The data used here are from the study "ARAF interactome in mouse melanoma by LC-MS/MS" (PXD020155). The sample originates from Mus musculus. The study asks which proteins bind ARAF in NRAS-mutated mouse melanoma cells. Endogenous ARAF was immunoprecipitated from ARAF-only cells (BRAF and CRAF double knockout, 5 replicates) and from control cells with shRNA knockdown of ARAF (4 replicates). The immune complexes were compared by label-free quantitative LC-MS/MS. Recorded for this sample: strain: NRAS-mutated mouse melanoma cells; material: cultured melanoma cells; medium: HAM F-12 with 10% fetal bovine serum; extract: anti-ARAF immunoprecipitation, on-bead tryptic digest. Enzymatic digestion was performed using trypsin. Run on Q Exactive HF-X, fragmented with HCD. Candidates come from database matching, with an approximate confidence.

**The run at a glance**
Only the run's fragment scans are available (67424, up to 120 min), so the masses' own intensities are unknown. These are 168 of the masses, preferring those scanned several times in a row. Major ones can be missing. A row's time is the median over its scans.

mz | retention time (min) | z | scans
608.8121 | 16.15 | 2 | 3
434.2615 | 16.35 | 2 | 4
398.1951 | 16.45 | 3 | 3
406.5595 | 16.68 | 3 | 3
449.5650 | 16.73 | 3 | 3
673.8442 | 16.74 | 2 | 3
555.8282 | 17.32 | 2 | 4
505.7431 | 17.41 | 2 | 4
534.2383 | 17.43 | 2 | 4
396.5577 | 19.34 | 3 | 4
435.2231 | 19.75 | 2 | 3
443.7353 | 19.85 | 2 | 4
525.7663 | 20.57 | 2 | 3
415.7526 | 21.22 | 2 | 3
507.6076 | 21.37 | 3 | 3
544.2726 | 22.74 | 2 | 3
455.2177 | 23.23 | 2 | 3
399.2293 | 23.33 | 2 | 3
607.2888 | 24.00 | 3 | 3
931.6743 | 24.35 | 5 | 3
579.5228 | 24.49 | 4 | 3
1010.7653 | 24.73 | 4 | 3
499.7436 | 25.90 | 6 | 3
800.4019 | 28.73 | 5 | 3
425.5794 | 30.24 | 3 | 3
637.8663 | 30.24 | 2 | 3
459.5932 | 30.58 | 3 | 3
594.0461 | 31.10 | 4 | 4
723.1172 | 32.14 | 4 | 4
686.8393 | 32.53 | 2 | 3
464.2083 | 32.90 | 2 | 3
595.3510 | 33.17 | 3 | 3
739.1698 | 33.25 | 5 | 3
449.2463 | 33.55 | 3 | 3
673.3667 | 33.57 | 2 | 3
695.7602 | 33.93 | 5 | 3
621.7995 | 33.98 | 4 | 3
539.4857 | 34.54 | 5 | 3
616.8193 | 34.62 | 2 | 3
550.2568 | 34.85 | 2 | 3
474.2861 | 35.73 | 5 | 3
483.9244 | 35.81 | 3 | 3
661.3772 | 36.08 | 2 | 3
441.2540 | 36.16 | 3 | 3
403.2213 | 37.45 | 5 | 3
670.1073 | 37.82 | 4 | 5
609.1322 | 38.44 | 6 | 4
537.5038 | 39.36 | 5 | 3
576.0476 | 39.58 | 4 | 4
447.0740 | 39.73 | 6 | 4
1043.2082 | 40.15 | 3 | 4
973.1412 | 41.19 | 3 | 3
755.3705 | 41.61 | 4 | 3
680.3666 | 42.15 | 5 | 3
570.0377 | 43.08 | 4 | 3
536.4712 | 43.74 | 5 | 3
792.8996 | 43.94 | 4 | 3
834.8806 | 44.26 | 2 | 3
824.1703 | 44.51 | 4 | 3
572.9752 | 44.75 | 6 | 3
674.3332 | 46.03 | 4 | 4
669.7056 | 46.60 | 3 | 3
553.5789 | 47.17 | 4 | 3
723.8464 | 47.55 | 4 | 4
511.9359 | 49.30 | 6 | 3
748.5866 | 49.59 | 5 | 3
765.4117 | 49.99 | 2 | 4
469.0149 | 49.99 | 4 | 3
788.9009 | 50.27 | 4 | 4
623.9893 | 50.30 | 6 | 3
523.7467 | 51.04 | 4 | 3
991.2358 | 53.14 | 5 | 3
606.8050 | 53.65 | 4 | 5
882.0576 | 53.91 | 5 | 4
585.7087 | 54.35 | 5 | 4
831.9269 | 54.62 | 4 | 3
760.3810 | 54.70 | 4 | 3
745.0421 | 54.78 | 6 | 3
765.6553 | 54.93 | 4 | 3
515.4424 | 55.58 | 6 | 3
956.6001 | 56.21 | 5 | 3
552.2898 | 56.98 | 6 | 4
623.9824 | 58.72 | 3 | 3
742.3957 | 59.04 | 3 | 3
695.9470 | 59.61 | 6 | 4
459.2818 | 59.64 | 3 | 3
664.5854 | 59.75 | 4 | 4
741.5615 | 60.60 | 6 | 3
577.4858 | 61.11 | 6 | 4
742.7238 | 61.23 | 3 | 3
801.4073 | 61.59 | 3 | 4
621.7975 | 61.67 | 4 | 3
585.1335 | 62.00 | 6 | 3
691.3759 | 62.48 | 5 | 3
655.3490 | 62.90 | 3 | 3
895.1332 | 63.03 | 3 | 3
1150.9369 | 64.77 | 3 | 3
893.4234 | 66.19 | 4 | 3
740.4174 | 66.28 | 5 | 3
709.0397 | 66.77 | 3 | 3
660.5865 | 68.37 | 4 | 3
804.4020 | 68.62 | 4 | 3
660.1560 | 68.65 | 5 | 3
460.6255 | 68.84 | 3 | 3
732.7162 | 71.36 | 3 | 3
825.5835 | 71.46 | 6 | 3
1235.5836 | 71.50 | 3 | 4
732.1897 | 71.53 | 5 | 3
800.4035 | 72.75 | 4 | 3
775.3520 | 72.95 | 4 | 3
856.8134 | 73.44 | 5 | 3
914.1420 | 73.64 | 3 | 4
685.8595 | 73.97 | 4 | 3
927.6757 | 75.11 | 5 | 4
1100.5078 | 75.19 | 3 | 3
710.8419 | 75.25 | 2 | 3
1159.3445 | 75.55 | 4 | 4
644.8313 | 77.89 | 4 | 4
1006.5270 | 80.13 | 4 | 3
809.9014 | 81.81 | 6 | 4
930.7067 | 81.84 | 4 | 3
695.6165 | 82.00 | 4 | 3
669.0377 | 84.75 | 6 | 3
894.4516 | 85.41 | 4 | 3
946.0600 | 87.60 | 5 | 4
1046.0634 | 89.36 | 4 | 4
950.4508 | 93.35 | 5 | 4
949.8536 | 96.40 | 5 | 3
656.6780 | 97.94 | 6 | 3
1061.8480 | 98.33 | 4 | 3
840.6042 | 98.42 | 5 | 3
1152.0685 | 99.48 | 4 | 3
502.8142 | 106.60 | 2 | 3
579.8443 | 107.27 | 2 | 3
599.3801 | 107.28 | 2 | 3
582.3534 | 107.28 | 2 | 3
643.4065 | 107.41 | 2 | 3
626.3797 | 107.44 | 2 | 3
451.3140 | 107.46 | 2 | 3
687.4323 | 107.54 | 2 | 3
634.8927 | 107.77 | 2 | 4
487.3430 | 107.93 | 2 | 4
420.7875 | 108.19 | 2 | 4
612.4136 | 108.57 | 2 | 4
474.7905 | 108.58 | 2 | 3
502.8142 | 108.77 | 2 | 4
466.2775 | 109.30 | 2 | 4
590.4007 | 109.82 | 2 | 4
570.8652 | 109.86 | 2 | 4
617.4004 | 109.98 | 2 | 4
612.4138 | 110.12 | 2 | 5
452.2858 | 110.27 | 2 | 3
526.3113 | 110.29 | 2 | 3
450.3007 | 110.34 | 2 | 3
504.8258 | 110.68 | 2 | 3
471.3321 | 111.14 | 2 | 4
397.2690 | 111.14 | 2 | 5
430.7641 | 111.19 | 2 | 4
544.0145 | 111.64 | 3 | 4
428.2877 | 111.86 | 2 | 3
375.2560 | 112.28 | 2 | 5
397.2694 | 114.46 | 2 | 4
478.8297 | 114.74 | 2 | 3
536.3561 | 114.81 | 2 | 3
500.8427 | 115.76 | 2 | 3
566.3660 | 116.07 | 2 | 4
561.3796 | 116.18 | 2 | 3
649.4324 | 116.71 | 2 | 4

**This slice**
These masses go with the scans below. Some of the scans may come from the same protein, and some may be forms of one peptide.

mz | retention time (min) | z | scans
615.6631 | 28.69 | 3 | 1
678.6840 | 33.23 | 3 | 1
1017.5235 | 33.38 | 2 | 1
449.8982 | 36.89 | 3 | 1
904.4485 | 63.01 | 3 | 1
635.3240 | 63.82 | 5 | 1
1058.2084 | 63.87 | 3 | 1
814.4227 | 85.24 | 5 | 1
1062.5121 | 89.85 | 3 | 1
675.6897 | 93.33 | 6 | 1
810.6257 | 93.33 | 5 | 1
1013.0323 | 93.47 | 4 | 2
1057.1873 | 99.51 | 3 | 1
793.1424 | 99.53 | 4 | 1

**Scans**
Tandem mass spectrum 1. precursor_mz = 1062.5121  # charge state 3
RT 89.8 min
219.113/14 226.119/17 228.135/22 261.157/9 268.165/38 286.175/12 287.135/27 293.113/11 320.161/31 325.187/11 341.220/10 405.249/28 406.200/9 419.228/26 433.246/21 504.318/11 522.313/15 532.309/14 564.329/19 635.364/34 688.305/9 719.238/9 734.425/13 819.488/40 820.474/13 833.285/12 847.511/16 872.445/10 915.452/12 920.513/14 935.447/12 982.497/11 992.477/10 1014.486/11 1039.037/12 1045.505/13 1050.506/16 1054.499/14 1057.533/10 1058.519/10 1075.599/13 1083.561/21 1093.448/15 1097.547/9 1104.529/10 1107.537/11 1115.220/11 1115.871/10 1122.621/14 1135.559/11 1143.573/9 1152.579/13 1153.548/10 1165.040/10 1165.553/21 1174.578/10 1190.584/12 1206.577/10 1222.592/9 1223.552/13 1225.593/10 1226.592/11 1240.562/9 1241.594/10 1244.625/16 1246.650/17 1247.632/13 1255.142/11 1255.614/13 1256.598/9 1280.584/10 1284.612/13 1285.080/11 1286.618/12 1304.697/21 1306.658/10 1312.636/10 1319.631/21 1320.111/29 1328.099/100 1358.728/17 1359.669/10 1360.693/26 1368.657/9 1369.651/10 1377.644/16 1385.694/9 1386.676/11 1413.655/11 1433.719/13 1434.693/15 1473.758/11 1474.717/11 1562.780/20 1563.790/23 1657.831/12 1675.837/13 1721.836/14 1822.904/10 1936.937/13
Match: SQAFLEMASEEAAVTM(+15.99)INYYTPVTPHLR, moderate, 65%; alternatively SQAFLEM(+15.99)ASEEAAVTMINYYTPVTPHLR, very low, 25%
The site of the modification is ambiguous.
Protein: Polypyrimidine tract-binding protein 3 (Ptbp3, Q8BHD7)
Fragment annotation under the best match: 522.313: y4; 819.488: y7; 920.513: y8; 1246.650: y10; 1360.693: y11; 1473.758: y12; 1721.836: y14; 1255.614: y22^2+; 1320.111: y23^2+; 287.135: b3

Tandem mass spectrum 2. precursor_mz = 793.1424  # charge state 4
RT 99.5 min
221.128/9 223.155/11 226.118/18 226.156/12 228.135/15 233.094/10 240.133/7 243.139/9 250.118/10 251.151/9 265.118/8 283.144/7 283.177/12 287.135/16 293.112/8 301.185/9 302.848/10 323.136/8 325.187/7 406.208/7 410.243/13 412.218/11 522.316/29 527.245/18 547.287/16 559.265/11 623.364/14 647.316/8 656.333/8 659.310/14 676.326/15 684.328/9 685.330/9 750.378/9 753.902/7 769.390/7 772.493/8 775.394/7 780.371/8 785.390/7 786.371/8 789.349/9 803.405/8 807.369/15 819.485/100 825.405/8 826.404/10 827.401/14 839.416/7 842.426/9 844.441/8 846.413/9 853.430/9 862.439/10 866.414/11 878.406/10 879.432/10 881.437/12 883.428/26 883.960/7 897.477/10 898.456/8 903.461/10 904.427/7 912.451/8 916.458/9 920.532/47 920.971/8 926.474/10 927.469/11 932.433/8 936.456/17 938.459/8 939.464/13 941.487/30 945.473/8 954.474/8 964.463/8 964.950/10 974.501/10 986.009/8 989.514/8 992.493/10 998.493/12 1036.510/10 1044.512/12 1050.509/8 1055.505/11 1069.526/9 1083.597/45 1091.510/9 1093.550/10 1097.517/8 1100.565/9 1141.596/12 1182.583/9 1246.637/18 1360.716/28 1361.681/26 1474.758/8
Match: SQAFLEMASEEAAVTMINYYTPVTPHLR, high, 90%
Protein: Polypyrimidine tract-binding protein 3 (Ptbp3, Q8BHD7)
Fragment annotation: 522.316: y4; 623.364: y5; 819.485: y7; 410.243: y7^2+; 920.532: y8; 1083.597: y9; 1360.716: y11; 853.430: y14^2+; 287.135: b3; 547.287: b5; 676.326: b6; 807.369: b7; 878.406: b8; 844.441: y14-18^2+; 659.310: b6-17; 789.349: b7-18

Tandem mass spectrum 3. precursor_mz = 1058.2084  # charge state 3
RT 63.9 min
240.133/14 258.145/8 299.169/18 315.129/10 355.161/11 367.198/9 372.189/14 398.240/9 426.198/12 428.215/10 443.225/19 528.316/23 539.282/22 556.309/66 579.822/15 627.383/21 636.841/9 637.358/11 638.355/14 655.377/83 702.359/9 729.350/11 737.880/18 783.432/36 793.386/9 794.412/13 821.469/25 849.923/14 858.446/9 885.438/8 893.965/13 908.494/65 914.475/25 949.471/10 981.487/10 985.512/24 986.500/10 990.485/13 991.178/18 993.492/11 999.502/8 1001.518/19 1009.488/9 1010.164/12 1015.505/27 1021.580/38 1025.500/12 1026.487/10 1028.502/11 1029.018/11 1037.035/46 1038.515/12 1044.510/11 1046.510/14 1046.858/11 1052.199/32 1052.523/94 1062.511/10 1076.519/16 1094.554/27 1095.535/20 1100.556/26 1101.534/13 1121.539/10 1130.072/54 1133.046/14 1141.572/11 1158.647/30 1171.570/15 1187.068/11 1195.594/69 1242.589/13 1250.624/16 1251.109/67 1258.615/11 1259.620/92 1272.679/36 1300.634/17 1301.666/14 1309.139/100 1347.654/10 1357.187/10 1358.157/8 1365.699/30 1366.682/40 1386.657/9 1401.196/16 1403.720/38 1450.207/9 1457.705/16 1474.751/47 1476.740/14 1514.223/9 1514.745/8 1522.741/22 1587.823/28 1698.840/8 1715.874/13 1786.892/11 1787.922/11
Match: KENALVQMADASQAQLAMNHLSGQRLYGK, very high, 99%
Protein: Polypyrimidine tract-binding protein 3 (Ptbp3, Q8BHD7)
Fragment annotation: 367.198: y3; 821.469: y7; 908.494: y8; 1021.580: y9; 1158.647: y10; 579.822: y10^2+; 1272.679: y11; 636.841: y11^2+; 1403.720: y12; 702.359: y12^2+; 1474.751: y13; 737.880: y13^2+; 1587.823: y14; 794.412: y14^2+; 1715.874: y15; 858.446: y15^2+; 893.965: y16^2+; 1001.518: y18^2+; 1037.035: y19^2+; 1094.554: y20^2+; 1130.072: y21^2+; 1195.594: y22^2+; 1259.620: y23^2+; 1309.139: y24^2+; 1365.699: y25^2+; 1401.196: y26^2+; 1522.741: y28^2+; 1015.505: y28^3+; 258.145: b2; 372.189: b3; 443.225: b4; 556.309: b5; 655.377: b6; 783.432: b7; 914.475: b8; 985.512: b9; 1100.556: b10; 1171.570: b11; 1258.615: b12; 1386.657: b13; 1457.705: b14; 729.350: b14^2+; 793.386: b15^2+; 1698.840: b16; 849.923: b16^2+; 885.438: b17^2+; 1076.519: b20^2+; 1133.046: b21^2+; 949.471: y17-17^2+; 1121.539: y21-17^2+; 1187.068: y22-17^2+; 1250.624: y23-18^2+; 1251.109: y23-17^2+; 1300.634: y24-17^2+; 1357.187: y25-17^2+; 1514.223: y28-17^2+; 240.133: b2-18; 355.161: b3-17; 426.198: b4-17; 539.282: b5-17; 637.358: b6-18; 638.355: b6-17; 1476.740: b27-17^2+; 528.316: a5; 627.383: a6; 1052.199: precursor-18^3+; 1052.523: precursor-17^3+; 299.169: NAL internal; 315.129: ENA internal; 398.240: NALV internal; 428.215: ENAL internal

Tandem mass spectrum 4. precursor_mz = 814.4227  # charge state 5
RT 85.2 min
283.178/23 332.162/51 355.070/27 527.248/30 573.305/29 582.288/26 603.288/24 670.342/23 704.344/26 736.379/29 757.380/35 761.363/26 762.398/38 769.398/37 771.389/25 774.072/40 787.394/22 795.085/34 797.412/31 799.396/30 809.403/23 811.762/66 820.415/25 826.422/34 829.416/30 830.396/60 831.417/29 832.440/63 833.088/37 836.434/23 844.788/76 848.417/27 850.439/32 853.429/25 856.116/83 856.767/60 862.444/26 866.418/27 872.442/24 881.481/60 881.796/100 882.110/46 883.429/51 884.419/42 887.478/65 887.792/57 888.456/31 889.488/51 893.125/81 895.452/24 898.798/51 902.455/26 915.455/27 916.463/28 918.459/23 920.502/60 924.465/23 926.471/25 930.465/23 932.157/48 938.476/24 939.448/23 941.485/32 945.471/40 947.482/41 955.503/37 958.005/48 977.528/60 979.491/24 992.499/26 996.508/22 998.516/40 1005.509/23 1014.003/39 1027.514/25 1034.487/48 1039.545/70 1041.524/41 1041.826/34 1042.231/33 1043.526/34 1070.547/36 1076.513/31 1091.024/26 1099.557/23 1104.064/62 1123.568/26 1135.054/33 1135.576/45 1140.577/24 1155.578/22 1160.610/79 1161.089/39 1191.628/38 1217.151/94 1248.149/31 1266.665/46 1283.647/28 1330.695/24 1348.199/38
Match: M(+15.99)ALIQLGSVEEAIQ(+0.98)ALIELHNHDLGENHHLRVSFSK isolated at M+2, moderate, 80%; alternatively M(+15.99)ALIQ(+0.98)LGSVEEAIQALIELHNHDLGENHHLRVSFSK isolated at M+2, very low, 5%
Protein: Polypyrimidine tract-binding protein 3 (Ptbp3, Q8BHD7)
Fragment annotation under the best match: 762.398: y13^2+; 888.456: y15^2+; 945.471: y16^2+; 1014.003: y17^2+; 1070.547: y18^2+; 1135.054: y19^2+; 1191.628: y20^2+; 1248.149: y21^2+; 832.440: y21^3+; 1283.647: y22^2+; 856.116: y22^3+; 1348.199: y23^2+; 332.162: b3; 573.305: b5; 848.417: b23^3+; 1041.524: b10-17

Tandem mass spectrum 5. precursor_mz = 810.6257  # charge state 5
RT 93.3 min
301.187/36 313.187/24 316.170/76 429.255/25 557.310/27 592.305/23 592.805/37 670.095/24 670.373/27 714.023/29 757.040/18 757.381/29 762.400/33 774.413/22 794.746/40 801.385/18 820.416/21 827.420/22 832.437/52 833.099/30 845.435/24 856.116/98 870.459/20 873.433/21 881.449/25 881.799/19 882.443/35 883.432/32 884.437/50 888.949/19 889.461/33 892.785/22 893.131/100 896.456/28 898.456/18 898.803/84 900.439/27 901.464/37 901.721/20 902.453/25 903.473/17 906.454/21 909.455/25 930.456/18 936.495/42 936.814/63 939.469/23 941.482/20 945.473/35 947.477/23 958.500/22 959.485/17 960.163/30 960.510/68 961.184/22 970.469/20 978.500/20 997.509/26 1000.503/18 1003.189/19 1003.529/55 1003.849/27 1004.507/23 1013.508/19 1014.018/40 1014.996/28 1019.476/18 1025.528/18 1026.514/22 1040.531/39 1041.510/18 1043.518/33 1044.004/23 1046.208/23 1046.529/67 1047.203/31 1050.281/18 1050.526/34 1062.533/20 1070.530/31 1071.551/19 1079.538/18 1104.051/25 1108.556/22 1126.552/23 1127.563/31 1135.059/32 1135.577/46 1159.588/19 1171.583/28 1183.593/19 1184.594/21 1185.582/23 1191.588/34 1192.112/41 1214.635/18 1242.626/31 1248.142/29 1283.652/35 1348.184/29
Match: MALIQLGSVEEAIQALIELHNHDLGENHHLRVSFSK, high, 90%
Protein: Polypyrimidine tract-binding protein 3 (Ptbp3, Q8BHD7)
Fragment annotation: 762.400: y13^2+; 945.473: y16^2+; 1014.018: y17^2+; 1070.530: y18^2+; 714.023: y18^3+; 1135.059: y19^2+; 757.040: y19^3+; 1191.588: y20^2+; 794.746: y20^3+; 1248.142: y21^2+; 832.437: y21^3+; 1283.652: y22^2+; 856.116: y22^3+; 898.803: y23^3+; 936.495: y24^3+; 960.163: y25^3+; 1003.189: y26^3+; 1046.208: y27^3+; 316.170: b3; 429.255: b4; 557.310: b5; 1171.583: b11; 1242.626: b12; 1126.552: y19-17^2+; 1025.528: b10-17; 1214.635: a12; 313.187: AIQ internal; 757.381: y19^3+ M+1; 1003.529: y26^3+ M+1

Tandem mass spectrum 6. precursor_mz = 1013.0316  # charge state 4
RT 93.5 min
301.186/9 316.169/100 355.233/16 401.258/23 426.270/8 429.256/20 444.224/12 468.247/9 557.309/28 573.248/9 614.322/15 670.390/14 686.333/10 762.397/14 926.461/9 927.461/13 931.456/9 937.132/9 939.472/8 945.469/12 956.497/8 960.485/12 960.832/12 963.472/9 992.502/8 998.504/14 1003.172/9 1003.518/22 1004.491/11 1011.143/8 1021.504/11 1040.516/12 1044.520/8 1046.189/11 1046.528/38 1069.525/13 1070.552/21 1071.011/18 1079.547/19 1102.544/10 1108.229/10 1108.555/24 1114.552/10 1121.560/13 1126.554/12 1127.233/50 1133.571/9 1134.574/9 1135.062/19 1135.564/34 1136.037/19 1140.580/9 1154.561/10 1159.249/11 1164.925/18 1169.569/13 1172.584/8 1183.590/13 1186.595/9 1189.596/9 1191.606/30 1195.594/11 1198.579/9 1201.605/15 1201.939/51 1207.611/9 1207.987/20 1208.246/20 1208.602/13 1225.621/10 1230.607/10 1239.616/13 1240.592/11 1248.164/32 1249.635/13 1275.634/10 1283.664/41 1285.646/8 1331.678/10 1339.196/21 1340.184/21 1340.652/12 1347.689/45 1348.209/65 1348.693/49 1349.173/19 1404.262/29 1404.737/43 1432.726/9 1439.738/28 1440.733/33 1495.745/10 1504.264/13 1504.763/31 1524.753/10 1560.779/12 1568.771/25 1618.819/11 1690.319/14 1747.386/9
Same neutral mass as scan 5, in a different charge state and at about the same time. Recurring here: that scan's y16^2+, y18^2+, y19^2+, y20^2+, y21^2+, y22^2+, y26^3+ and y27^3+.
Match: MALIQLGSVEEAIQALIELHNHDLGENHHLRVSFSK, very high, 99%
Protein: Polypyrimidine tract-binding protein 3 (Ptbp3, Q8BHD7)
Fragment annotation: 468.247: y4; 762.397: y13^2+; 945.469: y16^2+; 1070.552: y18^2+; 1135.062: y19^2+; 1191.606: y20^2+; 1248.164: y21^2+; 1283.664: y22^2+; 1347.689: y23^2+; 1404.262: y24^2+; 1439.738: y25^2+; 1504.264: y26^2+; 1003.172: y26^3+; 1568.771: y27^2+; 1046.189: y27^3+; 1108.229: y29^3+; 1690.319: y30^2+; 1127.233: y30^3+; 1164.925: y31^3+; 1207.611: y32^3+; 316.169: b3; 429.256: b4; 557.309: b5; 670.390: b6; 1348.693: b25^2+; 1126.554: y19-17^2+; 1239.616: y21-17^2+; 1339.196: y23-17^2+; 1495.745: y26-17^2+; 1154.561: b11-17; 1225.621: b12-17; 1340.184: b25-17^2+; 1404.737: b26-17^2+; 401.258: a4; 355.233: LIQ internal; 426.270: ALIQ internal; 1046.528: y27^3+ M+1; 1108.555: y29^3+ M+1; 1135.564: y19^2+ M+1; 1504.763: y26^2+ M+1

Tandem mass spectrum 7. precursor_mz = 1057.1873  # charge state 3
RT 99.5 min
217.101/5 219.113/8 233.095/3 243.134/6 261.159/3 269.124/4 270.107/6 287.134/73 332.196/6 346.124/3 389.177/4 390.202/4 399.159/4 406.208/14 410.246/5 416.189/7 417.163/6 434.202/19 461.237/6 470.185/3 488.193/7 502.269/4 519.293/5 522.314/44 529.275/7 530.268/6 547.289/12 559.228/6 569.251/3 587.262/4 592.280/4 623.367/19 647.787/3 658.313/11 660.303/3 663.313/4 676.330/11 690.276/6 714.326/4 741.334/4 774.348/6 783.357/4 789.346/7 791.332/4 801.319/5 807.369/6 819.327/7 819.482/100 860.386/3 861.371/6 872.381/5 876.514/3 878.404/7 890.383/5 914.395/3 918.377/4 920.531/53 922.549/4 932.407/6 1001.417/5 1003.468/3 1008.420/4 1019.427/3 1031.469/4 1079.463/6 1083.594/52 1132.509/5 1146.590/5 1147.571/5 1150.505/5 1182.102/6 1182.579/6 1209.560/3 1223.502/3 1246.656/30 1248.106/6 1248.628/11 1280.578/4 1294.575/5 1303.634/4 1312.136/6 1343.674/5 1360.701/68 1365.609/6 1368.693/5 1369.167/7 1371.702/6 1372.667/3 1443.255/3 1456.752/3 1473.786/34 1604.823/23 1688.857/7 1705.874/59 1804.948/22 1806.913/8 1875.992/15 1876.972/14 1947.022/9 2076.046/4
Same neutral mass as scan 2, in a different charge state and at about the same time. Shared peaks include that scan's b8, y4, y5, y7, y7^2+, y8, y9 and y11.
Match: SQAFLEMASEEAAVTMINYYTPVTPHLR, very high, 99%
Protein: Polypyrimidine tract-binding protein 3 (Ptbp3, Q8BHD7)
Fragment annotation: 522.314: y4; 623.367: y5; 819.482: y7; 410.246: y7^2+; 920.531: y8; 1083.594: y9; 1246.656: y10; 1360.701: y11; 1473.786: y12; 1604.823: y13; 1705.874: y14; 1804.948: y15; 1875.992: y16; 1947.022: y17; 2076.046: y18; 1182.102: y21^2+; 1312.136: y23^2+; 287.134: b3; 434.202: b4; 547.289: b5; 676.330: b6; 807.369: b7; 878.404: b8; 1294.575: b12; 1365.609: b13; 1343.674: y11-17; 1456.752: y12-17; 1688.857: y14-17; 1303.634: y23-17^2+; 269.124: b3-18; 270.107: b3-17; 416.189: b4-18; 529.275: b5-18; 530.268: b5-17; 658.313: b6-18; 860.386: b8-18; 861.371: b8-17; 406.208: a4; 519.293: a5; 219.113: AF internal; 233.095: TM internal; 243.134: LE internal; 261.159: FL internal; 332.196: AFL internal; 346.124: SEE internal; 390.202: FLE internal; 417.163: ASEE internal; 461.237: AFLE internal

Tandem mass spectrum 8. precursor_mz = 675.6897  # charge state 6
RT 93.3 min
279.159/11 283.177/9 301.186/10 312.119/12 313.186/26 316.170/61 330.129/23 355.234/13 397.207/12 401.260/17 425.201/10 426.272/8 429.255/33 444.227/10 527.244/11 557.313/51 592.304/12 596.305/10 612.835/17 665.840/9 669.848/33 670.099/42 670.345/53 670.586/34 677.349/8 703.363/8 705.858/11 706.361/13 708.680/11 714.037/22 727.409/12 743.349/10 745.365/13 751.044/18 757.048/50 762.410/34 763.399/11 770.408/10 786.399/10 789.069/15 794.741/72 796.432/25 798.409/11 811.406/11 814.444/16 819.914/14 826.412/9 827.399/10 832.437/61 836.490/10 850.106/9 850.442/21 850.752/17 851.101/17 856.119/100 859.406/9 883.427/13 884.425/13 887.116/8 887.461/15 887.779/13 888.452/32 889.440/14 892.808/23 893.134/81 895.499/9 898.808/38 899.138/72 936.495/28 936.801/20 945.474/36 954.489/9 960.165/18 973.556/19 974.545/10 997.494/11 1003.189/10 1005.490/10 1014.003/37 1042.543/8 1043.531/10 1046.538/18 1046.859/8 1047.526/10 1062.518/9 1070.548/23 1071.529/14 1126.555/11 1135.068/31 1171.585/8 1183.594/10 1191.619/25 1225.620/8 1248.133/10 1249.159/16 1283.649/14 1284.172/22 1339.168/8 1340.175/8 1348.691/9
Same neutral mass as scan 5, in a different charge state and at about the same time. Shared peaks include scan 5's y21^2+, y21^3+, y22^2+, y22^3+, y23^3+, y24^3+, y25^3+ and y26^3+.
Match: MALIQLGSVEEAIQALIELHNHDLGENHHLRVSFSK, very high, 99%
Protein: Polypyrimidine tract-binding protein 3 (Ptbp3, Q8BHD7)
Fragment annotation: 836.490: y7; 973.556: y8; 612.835: y10^2+; 677.349: y11^2+; 705.858: y12^2+; 762.410: y13^2+; 819.914: y14^2+; 888.452: y15^2+; 945.474: y16^2+; 1014.003: y17^2+; 1070.548: y18^2+; 714.037: y18^3+; 1135.068: y19^2+; 757.048: y19^3+; 1191.619: y20^2+; 794.741: y20^3+; 1248.133: y21^2+; 832.437: y21^3+; 1283.649: y22^2+; 856.119: y22^3+; 898.808: y23^3+; 936.495: y24^3+; 960.165: y25^3+; 1003.189: y26^3+; 316.170: b3; 429.255: b4; 557.313: b5; 727.409: b7; 814.444: b8; 1042.543: b10; 1171.585: b11; 1348.691: b25^2+; 811.406: y14-17^2+; 1005.490: y17-17^2+; 1126.555: y19-17^2+; 1339.168: y23-17^2+; 796.432: b8-18; 895.499: b9-18; 1225.620: b12-17; 1340.175: b25-17^2+; 401.260: a4; 312.119: EEA-18 internal; 313.186: AIQ internal; 330.129: EEA internal; 355.234: LIQ internal; 426.272: ALIQ internal; 706.361: y12^2+ M+1; 899.138: y23^3+ M+1

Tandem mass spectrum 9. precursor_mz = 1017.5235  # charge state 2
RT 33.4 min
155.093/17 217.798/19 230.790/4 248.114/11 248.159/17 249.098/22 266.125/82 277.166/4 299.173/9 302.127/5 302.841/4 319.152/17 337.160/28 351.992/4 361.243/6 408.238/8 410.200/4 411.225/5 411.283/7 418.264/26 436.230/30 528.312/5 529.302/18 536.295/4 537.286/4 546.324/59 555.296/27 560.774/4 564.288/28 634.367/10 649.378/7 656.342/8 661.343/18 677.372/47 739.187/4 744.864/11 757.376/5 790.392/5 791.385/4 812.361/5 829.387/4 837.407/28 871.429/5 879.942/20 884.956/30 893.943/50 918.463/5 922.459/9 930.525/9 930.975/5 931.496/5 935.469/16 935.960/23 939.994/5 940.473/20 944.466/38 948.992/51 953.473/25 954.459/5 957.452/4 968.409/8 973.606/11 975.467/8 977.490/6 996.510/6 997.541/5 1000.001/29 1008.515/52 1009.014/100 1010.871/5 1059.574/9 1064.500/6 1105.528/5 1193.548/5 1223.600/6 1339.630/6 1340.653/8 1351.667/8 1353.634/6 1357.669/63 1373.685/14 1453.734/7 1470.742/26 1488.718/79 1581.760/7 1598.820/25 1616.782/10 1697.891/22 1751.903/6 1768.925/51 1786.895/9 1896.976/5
Match: HQAVQLPREGQEDQGLTK, very high, 99%
Protein: Polypyrimidine tract-binding protein 3 (Ptbp3, Q8BHD7)
Fragment annotation: 248.159: y2; 361.243: y3; 418.264: y4; 546.324: y5; 661.343: y6; 790.392: y7; 918.463: y8; 975.467: y9; 1357.669: y12; 1470.742: y13; 1598.820: y14; 1697.891: y15; 1768.925: y16; 884.956: y16^2+; 1896.976: y17; 948.992: y17^2+; 266.125: b2; 337.160: b3; 436.230: b4; 564.288: b5; 677.372: b6; 930.525: b8; 1059.574: b9; 1373.685: b12; 1488.718: b13; 744.864: b13^2+; 1616.782: b14; 837.407: b15^2+; 1786.895: b16; 893.943: b16^2+; 944.466: b17^2+; 528.312: y5-18; 529.302: y5-17; 957.452: y9-18; 1340.653: y12-17; 1453.734: y13-17; 1581.760: y14-17; 791.385: y14-17^2+; 1751.903: y16-17; 939.994: y17-18^2+; 940.473: y17-17^2+; 248.114: b2-18; 249.098: b2-17; 319.152: b3-18; 935.469: b17-18^2+; 935.960: b17-17^2+; 408.238: a4; 536.295: a5; 649.378: a6; 1008.515: precursor-18^2+; 1009.014: precursor-17^2+; 299.173: QAV internal

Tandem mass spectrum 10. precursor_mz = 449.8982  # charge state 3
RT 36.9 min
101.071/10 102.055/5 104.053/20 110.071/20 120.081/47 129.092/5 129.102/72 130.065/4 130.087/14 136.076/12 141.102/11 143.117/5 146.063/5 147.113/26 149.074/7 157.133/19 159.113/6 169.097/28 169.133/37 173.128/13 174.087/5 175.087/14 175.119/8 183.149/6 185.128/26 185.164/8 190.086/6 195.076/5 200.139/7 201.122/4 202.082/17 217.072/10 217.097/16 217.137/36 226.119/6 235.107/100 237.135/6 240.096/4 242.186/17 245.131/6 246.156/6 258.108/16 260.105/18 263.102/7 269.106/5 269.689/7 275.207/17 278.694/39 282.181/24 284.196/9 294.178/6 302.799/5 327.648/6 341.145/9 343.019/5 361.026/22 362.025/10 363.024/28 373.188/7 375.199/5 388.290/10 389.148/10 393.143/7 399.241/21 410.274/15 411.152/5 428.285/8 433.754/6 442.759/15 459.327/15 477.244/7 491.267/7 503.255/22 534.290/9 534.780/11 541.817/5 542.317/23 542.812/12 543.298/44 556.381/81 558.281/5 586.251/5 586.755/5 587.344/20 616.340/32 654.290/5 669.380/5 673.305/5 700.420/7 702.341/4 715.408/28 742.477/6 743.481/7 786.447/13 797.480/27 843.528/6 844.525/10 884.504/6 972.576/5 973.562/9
Match: DFSNSPLHRFK, very high, 99%
Protein: Polypyrimidine tract-binding protein 3 (Ptbp3, Q8BHD7)
Fragment annotation: 147.113: y1; 294.178: y2; 587.344: y4; 700.420: y5; 797.480: y6; 399.241: y6^2+; 884.504: y7; 442.759: y7^2+; 543.298: y9^2+; 263.102: b2; 129.102: y1-18; 130.087: y1-17; 433.754: y7-18^2+; 491.267: y8-17^2+; 534.290: y9-18^2+; 534.780: y9-17^2+; 235.107: a2; 110.071: Imm-H; 120.081: Imm-F

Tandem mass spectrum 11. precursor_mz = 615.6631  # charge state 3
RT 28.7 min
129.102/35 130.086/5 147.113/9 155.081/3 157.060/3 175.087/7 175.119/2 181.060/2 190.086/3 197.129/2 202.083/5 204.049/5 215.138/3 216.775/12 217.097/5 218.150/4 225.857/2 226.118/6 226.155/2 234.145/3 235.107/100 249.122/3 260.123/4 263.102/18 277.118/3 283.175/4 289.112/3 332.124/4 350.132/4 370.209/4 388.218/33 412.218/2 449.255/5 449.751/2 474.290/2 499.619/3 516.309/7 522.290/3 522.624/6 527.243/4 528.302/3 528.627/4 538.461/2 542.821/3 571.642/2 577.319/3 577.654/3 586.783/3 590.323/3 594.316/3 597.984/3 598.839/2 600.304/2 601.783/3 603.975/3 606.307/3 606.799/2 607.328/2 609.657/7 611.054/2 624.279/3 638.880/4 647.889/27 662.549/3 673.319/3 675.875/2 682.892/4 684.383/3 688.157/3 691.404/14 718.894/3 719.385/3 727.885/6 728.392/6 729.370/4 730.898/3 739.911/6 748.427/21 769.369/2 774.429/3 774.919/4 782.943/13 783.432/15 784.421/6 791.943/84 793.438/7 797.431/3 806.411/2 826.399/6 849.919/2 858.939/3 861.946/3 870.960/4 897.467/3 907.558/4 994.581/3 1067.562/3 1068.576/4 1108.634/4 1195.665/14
Compared with scan 10, the neutral mass is about 497.29 Da heavier. Recurring here: scan 10's b2 and y1. Shifted by that mass, divided by the ion's charge: scan 10's y6^2+ to 647.889 (y11^2+ here), y7^2+ to 691.404 (y12^2+ here), y9^2+ to 791.943 (y14^2+ here).
Match: DFSNSPLHRFKKPGSK, very high, 99%
Protein: Polypyrimidine tract-binding protein 3 (Ptbp3, Q8BHD7)
Fragment annotation: 147.113: y1; 234.145: y2; 388.218: y4; 516.309: y5; 474.290: y8^2+; 542.821: y9^2+; 647.889: y11^2+; 691.404: y12^2+; 748.427: y13^2+; 791.943: y14^2+; 528.302: y14^3+; 577.319: y15^3+; 263.102: b2; 350.132: b3; 129.102: y1-18; 130.086: y1-17; 370.209: y4-18; 638.880: y11-18^2+; 682.892: y12-17^2+; 739.911: y13-17^2+; 782.943: y14-18^2+; 783.432: y14-17^2+; 332.124: b3-18; 235.107: a2; 609.657: precursor-18^3+; 155.081: PG internal; 202.083: SN internal; 226.155: KP internal; 283.175: KPG internal; 289.112: SNS internal; 412.218: NSPL internal; 577.654: y15^3+ M+1

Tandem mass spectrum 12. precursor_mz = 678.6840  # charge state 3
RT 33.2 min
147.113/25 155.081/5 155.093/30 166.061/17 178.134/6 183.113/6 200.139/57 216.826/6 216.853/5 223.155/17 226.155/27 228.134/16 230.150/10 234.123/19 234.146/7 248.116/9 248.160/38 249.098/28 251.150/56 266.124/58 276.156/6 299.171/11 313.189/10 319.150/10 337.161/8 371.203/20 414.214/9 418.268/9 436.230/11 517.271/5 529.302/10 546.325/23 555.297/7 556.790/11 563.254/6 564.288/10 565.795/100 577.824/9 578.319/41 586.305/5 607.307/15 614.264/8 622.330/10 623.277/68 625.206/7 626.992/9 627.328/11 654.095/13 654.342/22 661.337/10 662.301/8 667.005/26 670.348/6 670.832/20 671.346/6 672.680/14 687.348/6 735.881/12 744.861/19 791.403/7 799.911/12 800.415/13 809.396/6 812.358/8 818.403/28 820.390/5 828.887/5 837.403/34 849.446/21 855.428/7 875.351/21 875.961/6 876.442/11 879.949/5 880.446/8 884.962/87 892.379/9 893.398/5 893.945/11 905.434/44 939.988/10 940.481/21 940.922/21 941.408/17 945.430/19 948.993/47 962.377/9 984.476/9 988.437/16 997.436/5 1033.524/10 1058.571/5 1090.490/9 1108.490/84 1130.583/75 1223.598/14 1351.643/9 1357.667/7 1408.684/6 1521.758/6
The same neutral mass as scan 9, at another charge and at about the same time. Recurring here: that scan's b15^2+, b16^2+, y2, y4, y5, y12, y16^2+ and y17^2+.
Match: HQAVQLPREGQEDQGLTK, very high, 99%
Protein: Polypyrimidine tract-binding protein 3 (Ptbp3, Q8BHD7)
Fragment annotation: 147.113: y1; 248.160: y2; 418.268: y4; 546.325: y5; 1357.667: y12; 735.881: y13^2+; 799.911: y14^2+; 849.446: y15^2+; 884.962: y16^2+; 948.993: y17^2+; 266.124: b2; 337.161: b3; 436.230: b4; 564.288: b5; 687.348: b12^2+; 744.861: b13^2+; 837.403: b15^2+; 893.945: b16^2+; 230.150: y2-18; 529.302: y5-17; 791.403: y14-17^2+; 875.961: y16-18^2+; 876.442: y16-17^2+; 939.988: y17-18^2+; 940.481: y17-17^2+; 248.116: b2-18; 249.098: b2-17; 319.150: b3-18; 828.887: b15-17^2+; 672.680: precursor-18^3+; 299.171: QAV internal; 800.415: y14^2+ M+1
Probable second peptide in the scan: NLPKSPNPSFEK, charge 2, m/z 679.36; its peaks: 228.134: b2; 276.156: y2; 607.307: y5; 818.403: y7; 905.434: y8; 1033.524: y9; 1130.583: y10

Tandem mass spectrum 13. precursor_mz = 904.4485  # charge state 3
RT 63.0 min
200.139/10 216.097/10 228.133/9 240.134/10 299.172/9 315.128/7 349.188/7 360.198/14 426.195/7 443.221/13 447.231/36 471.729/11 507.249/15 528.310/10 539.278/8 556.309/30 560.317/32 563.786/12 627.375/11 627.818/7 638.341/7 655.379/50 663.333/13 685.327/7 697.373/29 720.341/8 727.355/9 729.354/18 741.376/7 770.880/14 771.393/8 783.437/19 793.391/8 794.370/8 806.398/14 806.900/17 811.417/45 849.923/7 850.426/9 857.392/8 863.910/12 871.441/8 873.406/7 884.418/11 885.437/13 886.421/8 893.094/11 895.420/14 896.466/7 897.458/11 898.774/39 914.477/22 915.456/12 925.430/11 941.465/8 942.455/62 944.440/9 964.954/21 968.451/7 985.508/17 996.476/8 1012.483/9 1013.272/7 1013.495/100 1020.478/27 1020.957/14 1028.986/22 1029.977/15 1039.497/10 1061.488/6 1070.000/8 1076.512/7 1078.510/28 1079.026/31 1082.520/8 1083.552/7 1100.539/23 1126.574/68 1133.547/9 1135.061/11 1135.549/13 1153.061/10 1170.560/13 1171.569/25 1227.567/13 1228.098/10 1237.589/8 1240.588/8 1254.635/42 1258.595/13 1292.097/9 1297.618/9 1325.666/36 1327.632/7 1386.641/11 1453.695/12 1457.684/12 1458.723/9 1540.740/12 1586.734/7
Compared with scan 3, the neutral mass is about 461.28 Da lighter. Shared peaks include that scan's b12, b13, b14, b14^2+, b15^2+, b16^2+, b17^2+ and b20^2+. Moved by the same mass, divided by the ion's charge: scan 3's y7 to 360.198 (y3 here), y10 to 697.373 (y6 here), y10^2+ to 349.188 (y6^2+ here), y11 to 811.417 (y7 here), y12 to 942.455 (y8 here).
Match: KENALVQMADASQAQLAMNHLSGQR, very high, 99%
Protein: Polypyrimidine tract-binding protein 3 (Ptbp3, Q8BHD7)
Fragment annotation: 360.198: y3; 447.231: y4; 560.317: y5; 697.373: y6; 349.188: y6^2+; 811.417: y7; 942.455: y8; 471.729: y8^2+; 1013.495: y9; 507.249: y9^2+; 1126.574: y10; 563.786: y10^2+; 1254.635: y11; 627.818: y11^2+; 1325.666: y12; 663.333: y12^2+; 1540.740: y14; 770.880: y14^2+; 806.398: y15^2+; 863.910: y16^2+; 964.954: y18^2+; 1028.986: y19^2+; 1078.510: y20^2+; 1135.061: y21^2+; 1170.560: y22^2+; 443.221: b4; 556.309: b5; 655.379: b6; 783.437: b7; 914.477: b8; 985.508: b9; 1100.539: b10; 1171.569: b11; 1258.595: b12; 1386.641: b13; 1457.684: b14; 729.354: b14^2+; 793.391: b15^2+; 849.923: b16^2+; 885.437: b17^2+; 1076.512: b20^2+; 925.430: y8-17; 996.476: y9-17; 1237.589: y11-17; 1020.478: y19-17^2+; 1070.000: y20-17^2+; 240.134: b2-18; 426.195: b4-17; 539.278: b5-17; 638.341: b6-17; 896.466: b8-18; 897.458: b8-17; 1082.520: b10-18; 1240.588: b12-18; 685.327: b13-17^2+; 720.341: b14-18^2+; 528.310: a5; 627.375: a6; 898.774: precursor-17^3+; 200.139: VQ-28 internal; 216.097: SQ internal; 228.133: VQ internal; 299.172: NAL internal; 315.128: ENA internal; 806.900: y15^2+ M+1; 850.426: b16^2+ M+1

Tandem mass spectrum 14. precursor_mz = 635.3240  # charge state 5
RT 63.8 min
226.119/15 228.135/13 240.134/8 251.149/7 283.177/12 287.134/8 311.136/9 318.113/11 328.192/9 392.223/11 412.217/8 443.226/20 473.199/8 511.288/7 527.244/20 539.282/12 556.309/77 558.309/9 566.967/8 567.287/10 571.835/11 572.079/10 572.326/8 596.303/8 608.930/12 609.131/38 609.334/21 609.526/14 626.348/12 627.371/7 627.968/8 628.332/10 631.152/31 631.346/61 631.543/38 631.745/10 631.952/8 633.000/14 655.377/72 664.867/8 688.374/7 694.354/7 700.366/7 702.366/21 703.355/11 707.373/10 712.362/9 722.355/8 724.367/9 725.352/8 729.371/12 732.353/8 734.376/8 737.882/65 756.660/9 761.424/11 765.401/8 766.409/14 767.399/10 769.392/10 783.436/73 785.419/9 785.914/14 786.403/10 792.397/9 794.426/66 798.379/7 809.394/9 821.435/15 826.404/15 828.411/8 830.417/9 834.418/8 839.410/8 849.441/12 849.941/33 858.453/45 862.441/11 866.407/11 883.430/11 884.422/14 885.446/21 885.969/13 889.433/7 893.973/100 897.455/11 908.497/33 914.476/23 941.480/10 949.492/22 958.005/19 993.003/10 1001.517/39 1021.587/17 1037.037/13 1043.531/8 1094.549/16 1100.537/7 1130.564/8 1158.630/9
Same neutral mass as scan 3, in a different charge state and at about the same time. Recurring here: scan 3's y12^2+, y13^2+, y14^2+, y15^2+, y16^2+, y18^2+, y19^2+ and y20^2+.
Match: KENALVQMADASQAQLAMNHLSGQRLYGK, very high, 99%
Protein: Polypyrimidine tract-binding protein 3 (Ptbp3, Q8BHD7)
Fragment annotation: 908.497: y8; 1021.587: y9; 511.288: y9^2+; 1158.630: y10; 702.366: y12^2+; 737.882: y13^2+; 794.426: y14^2+; 858.453: y15^2+; 893.973: y16^2+; 958.005: y17^2+; 1001.517: y18^2+; 1037.037: y19^2+; 1094.549: y20^2+; 443.226: b4; 556.309: b5; 655.377: b6; 328.192: b6^2+; 783.436: b7; 392.223: b7^2+; 914.476: b8; 1100.537: b10; 885.446: b17^2+; 628.332: y11-17^2+; 729.371: y13-17^2+; 785.419: y14-18^2+; 785.914: y14-17^2+; 849.441: y15-18^2+; 949.492: y17-17^2+; 993.003: y18-17^2+; 240.134: b2-18; 539.282: b5-17; 766.409: b7-17; 897.455: b8-17; 228.135: VQ internal; 251.149: HL internal; 287.134: ASQ internal; 318.113: MAD internal

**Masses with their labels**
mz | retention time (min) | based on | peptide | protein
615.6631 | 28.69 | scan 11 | DFSNSPLHRFKKPGSK | Ptbp3
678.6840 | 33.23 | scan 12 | HQAVQLPREGQEDQGLTK | Ptbp3
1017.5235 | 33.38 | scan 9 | HQAVQLPREGQEDQGLTK | Ptbp3
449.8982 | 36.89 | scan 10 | DFSNSPLHRFK | Ptbp3
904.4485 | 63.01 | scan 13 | KENALVQMADASQAQLAMNHLSGQR | Ptbp3
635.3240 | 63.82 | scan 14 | KENALVQMADASQAQLAMNHLSGQRLYGK | Ptbp3
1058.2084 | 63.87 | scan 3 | KENALVQMADASQAQLAMNHLSGQRLYGK | Ptbp3
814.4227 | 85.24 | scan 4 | M(+15.99)ALIQLGSVEEAIQ(+0.98)ALIELHNHDLGENHHLRVSFSK isolated at M+2 (uncertain) | Ptbp3
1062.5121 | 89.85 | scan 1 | SQAFLEMASEEAAVTM(+15.99)INYYTPVTPHLR (site uncertain) | Ptbp3
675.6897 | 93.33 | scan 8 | MALIQLGSVEEAIQALIELHNHDLGENHHLRVSFSK | Ptbp3
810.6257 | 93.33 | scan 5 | MALIQLGSVEEAIQALIELHNHDLGENHHLRVSFSK | Ptbp3
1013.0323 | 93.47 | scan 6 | MALIQLGSVEEAIQALIELHNHDLGENHHLRVSFSK | Ptbp3
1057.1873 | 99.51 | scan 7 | SQAFLEMASEEAAVTMINYYTPVTPHLR | Ptbp3
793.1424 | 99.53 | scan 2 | SQAFLEMASEEAAVTMINYYTPVTPHLR | Ptbp3

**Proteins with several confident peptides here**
- Scans 1, 2, 3, 4, 5, 6, 7, 8, 9, 10, 11, 12, 13 and 14: 7 peptides of Polypyrimidine tract-binding protein 3 (Ptbp3, Q8BHD7). These scans cover residues 66-93, 366-394, 403-436 and 485-520 of its 523 residues.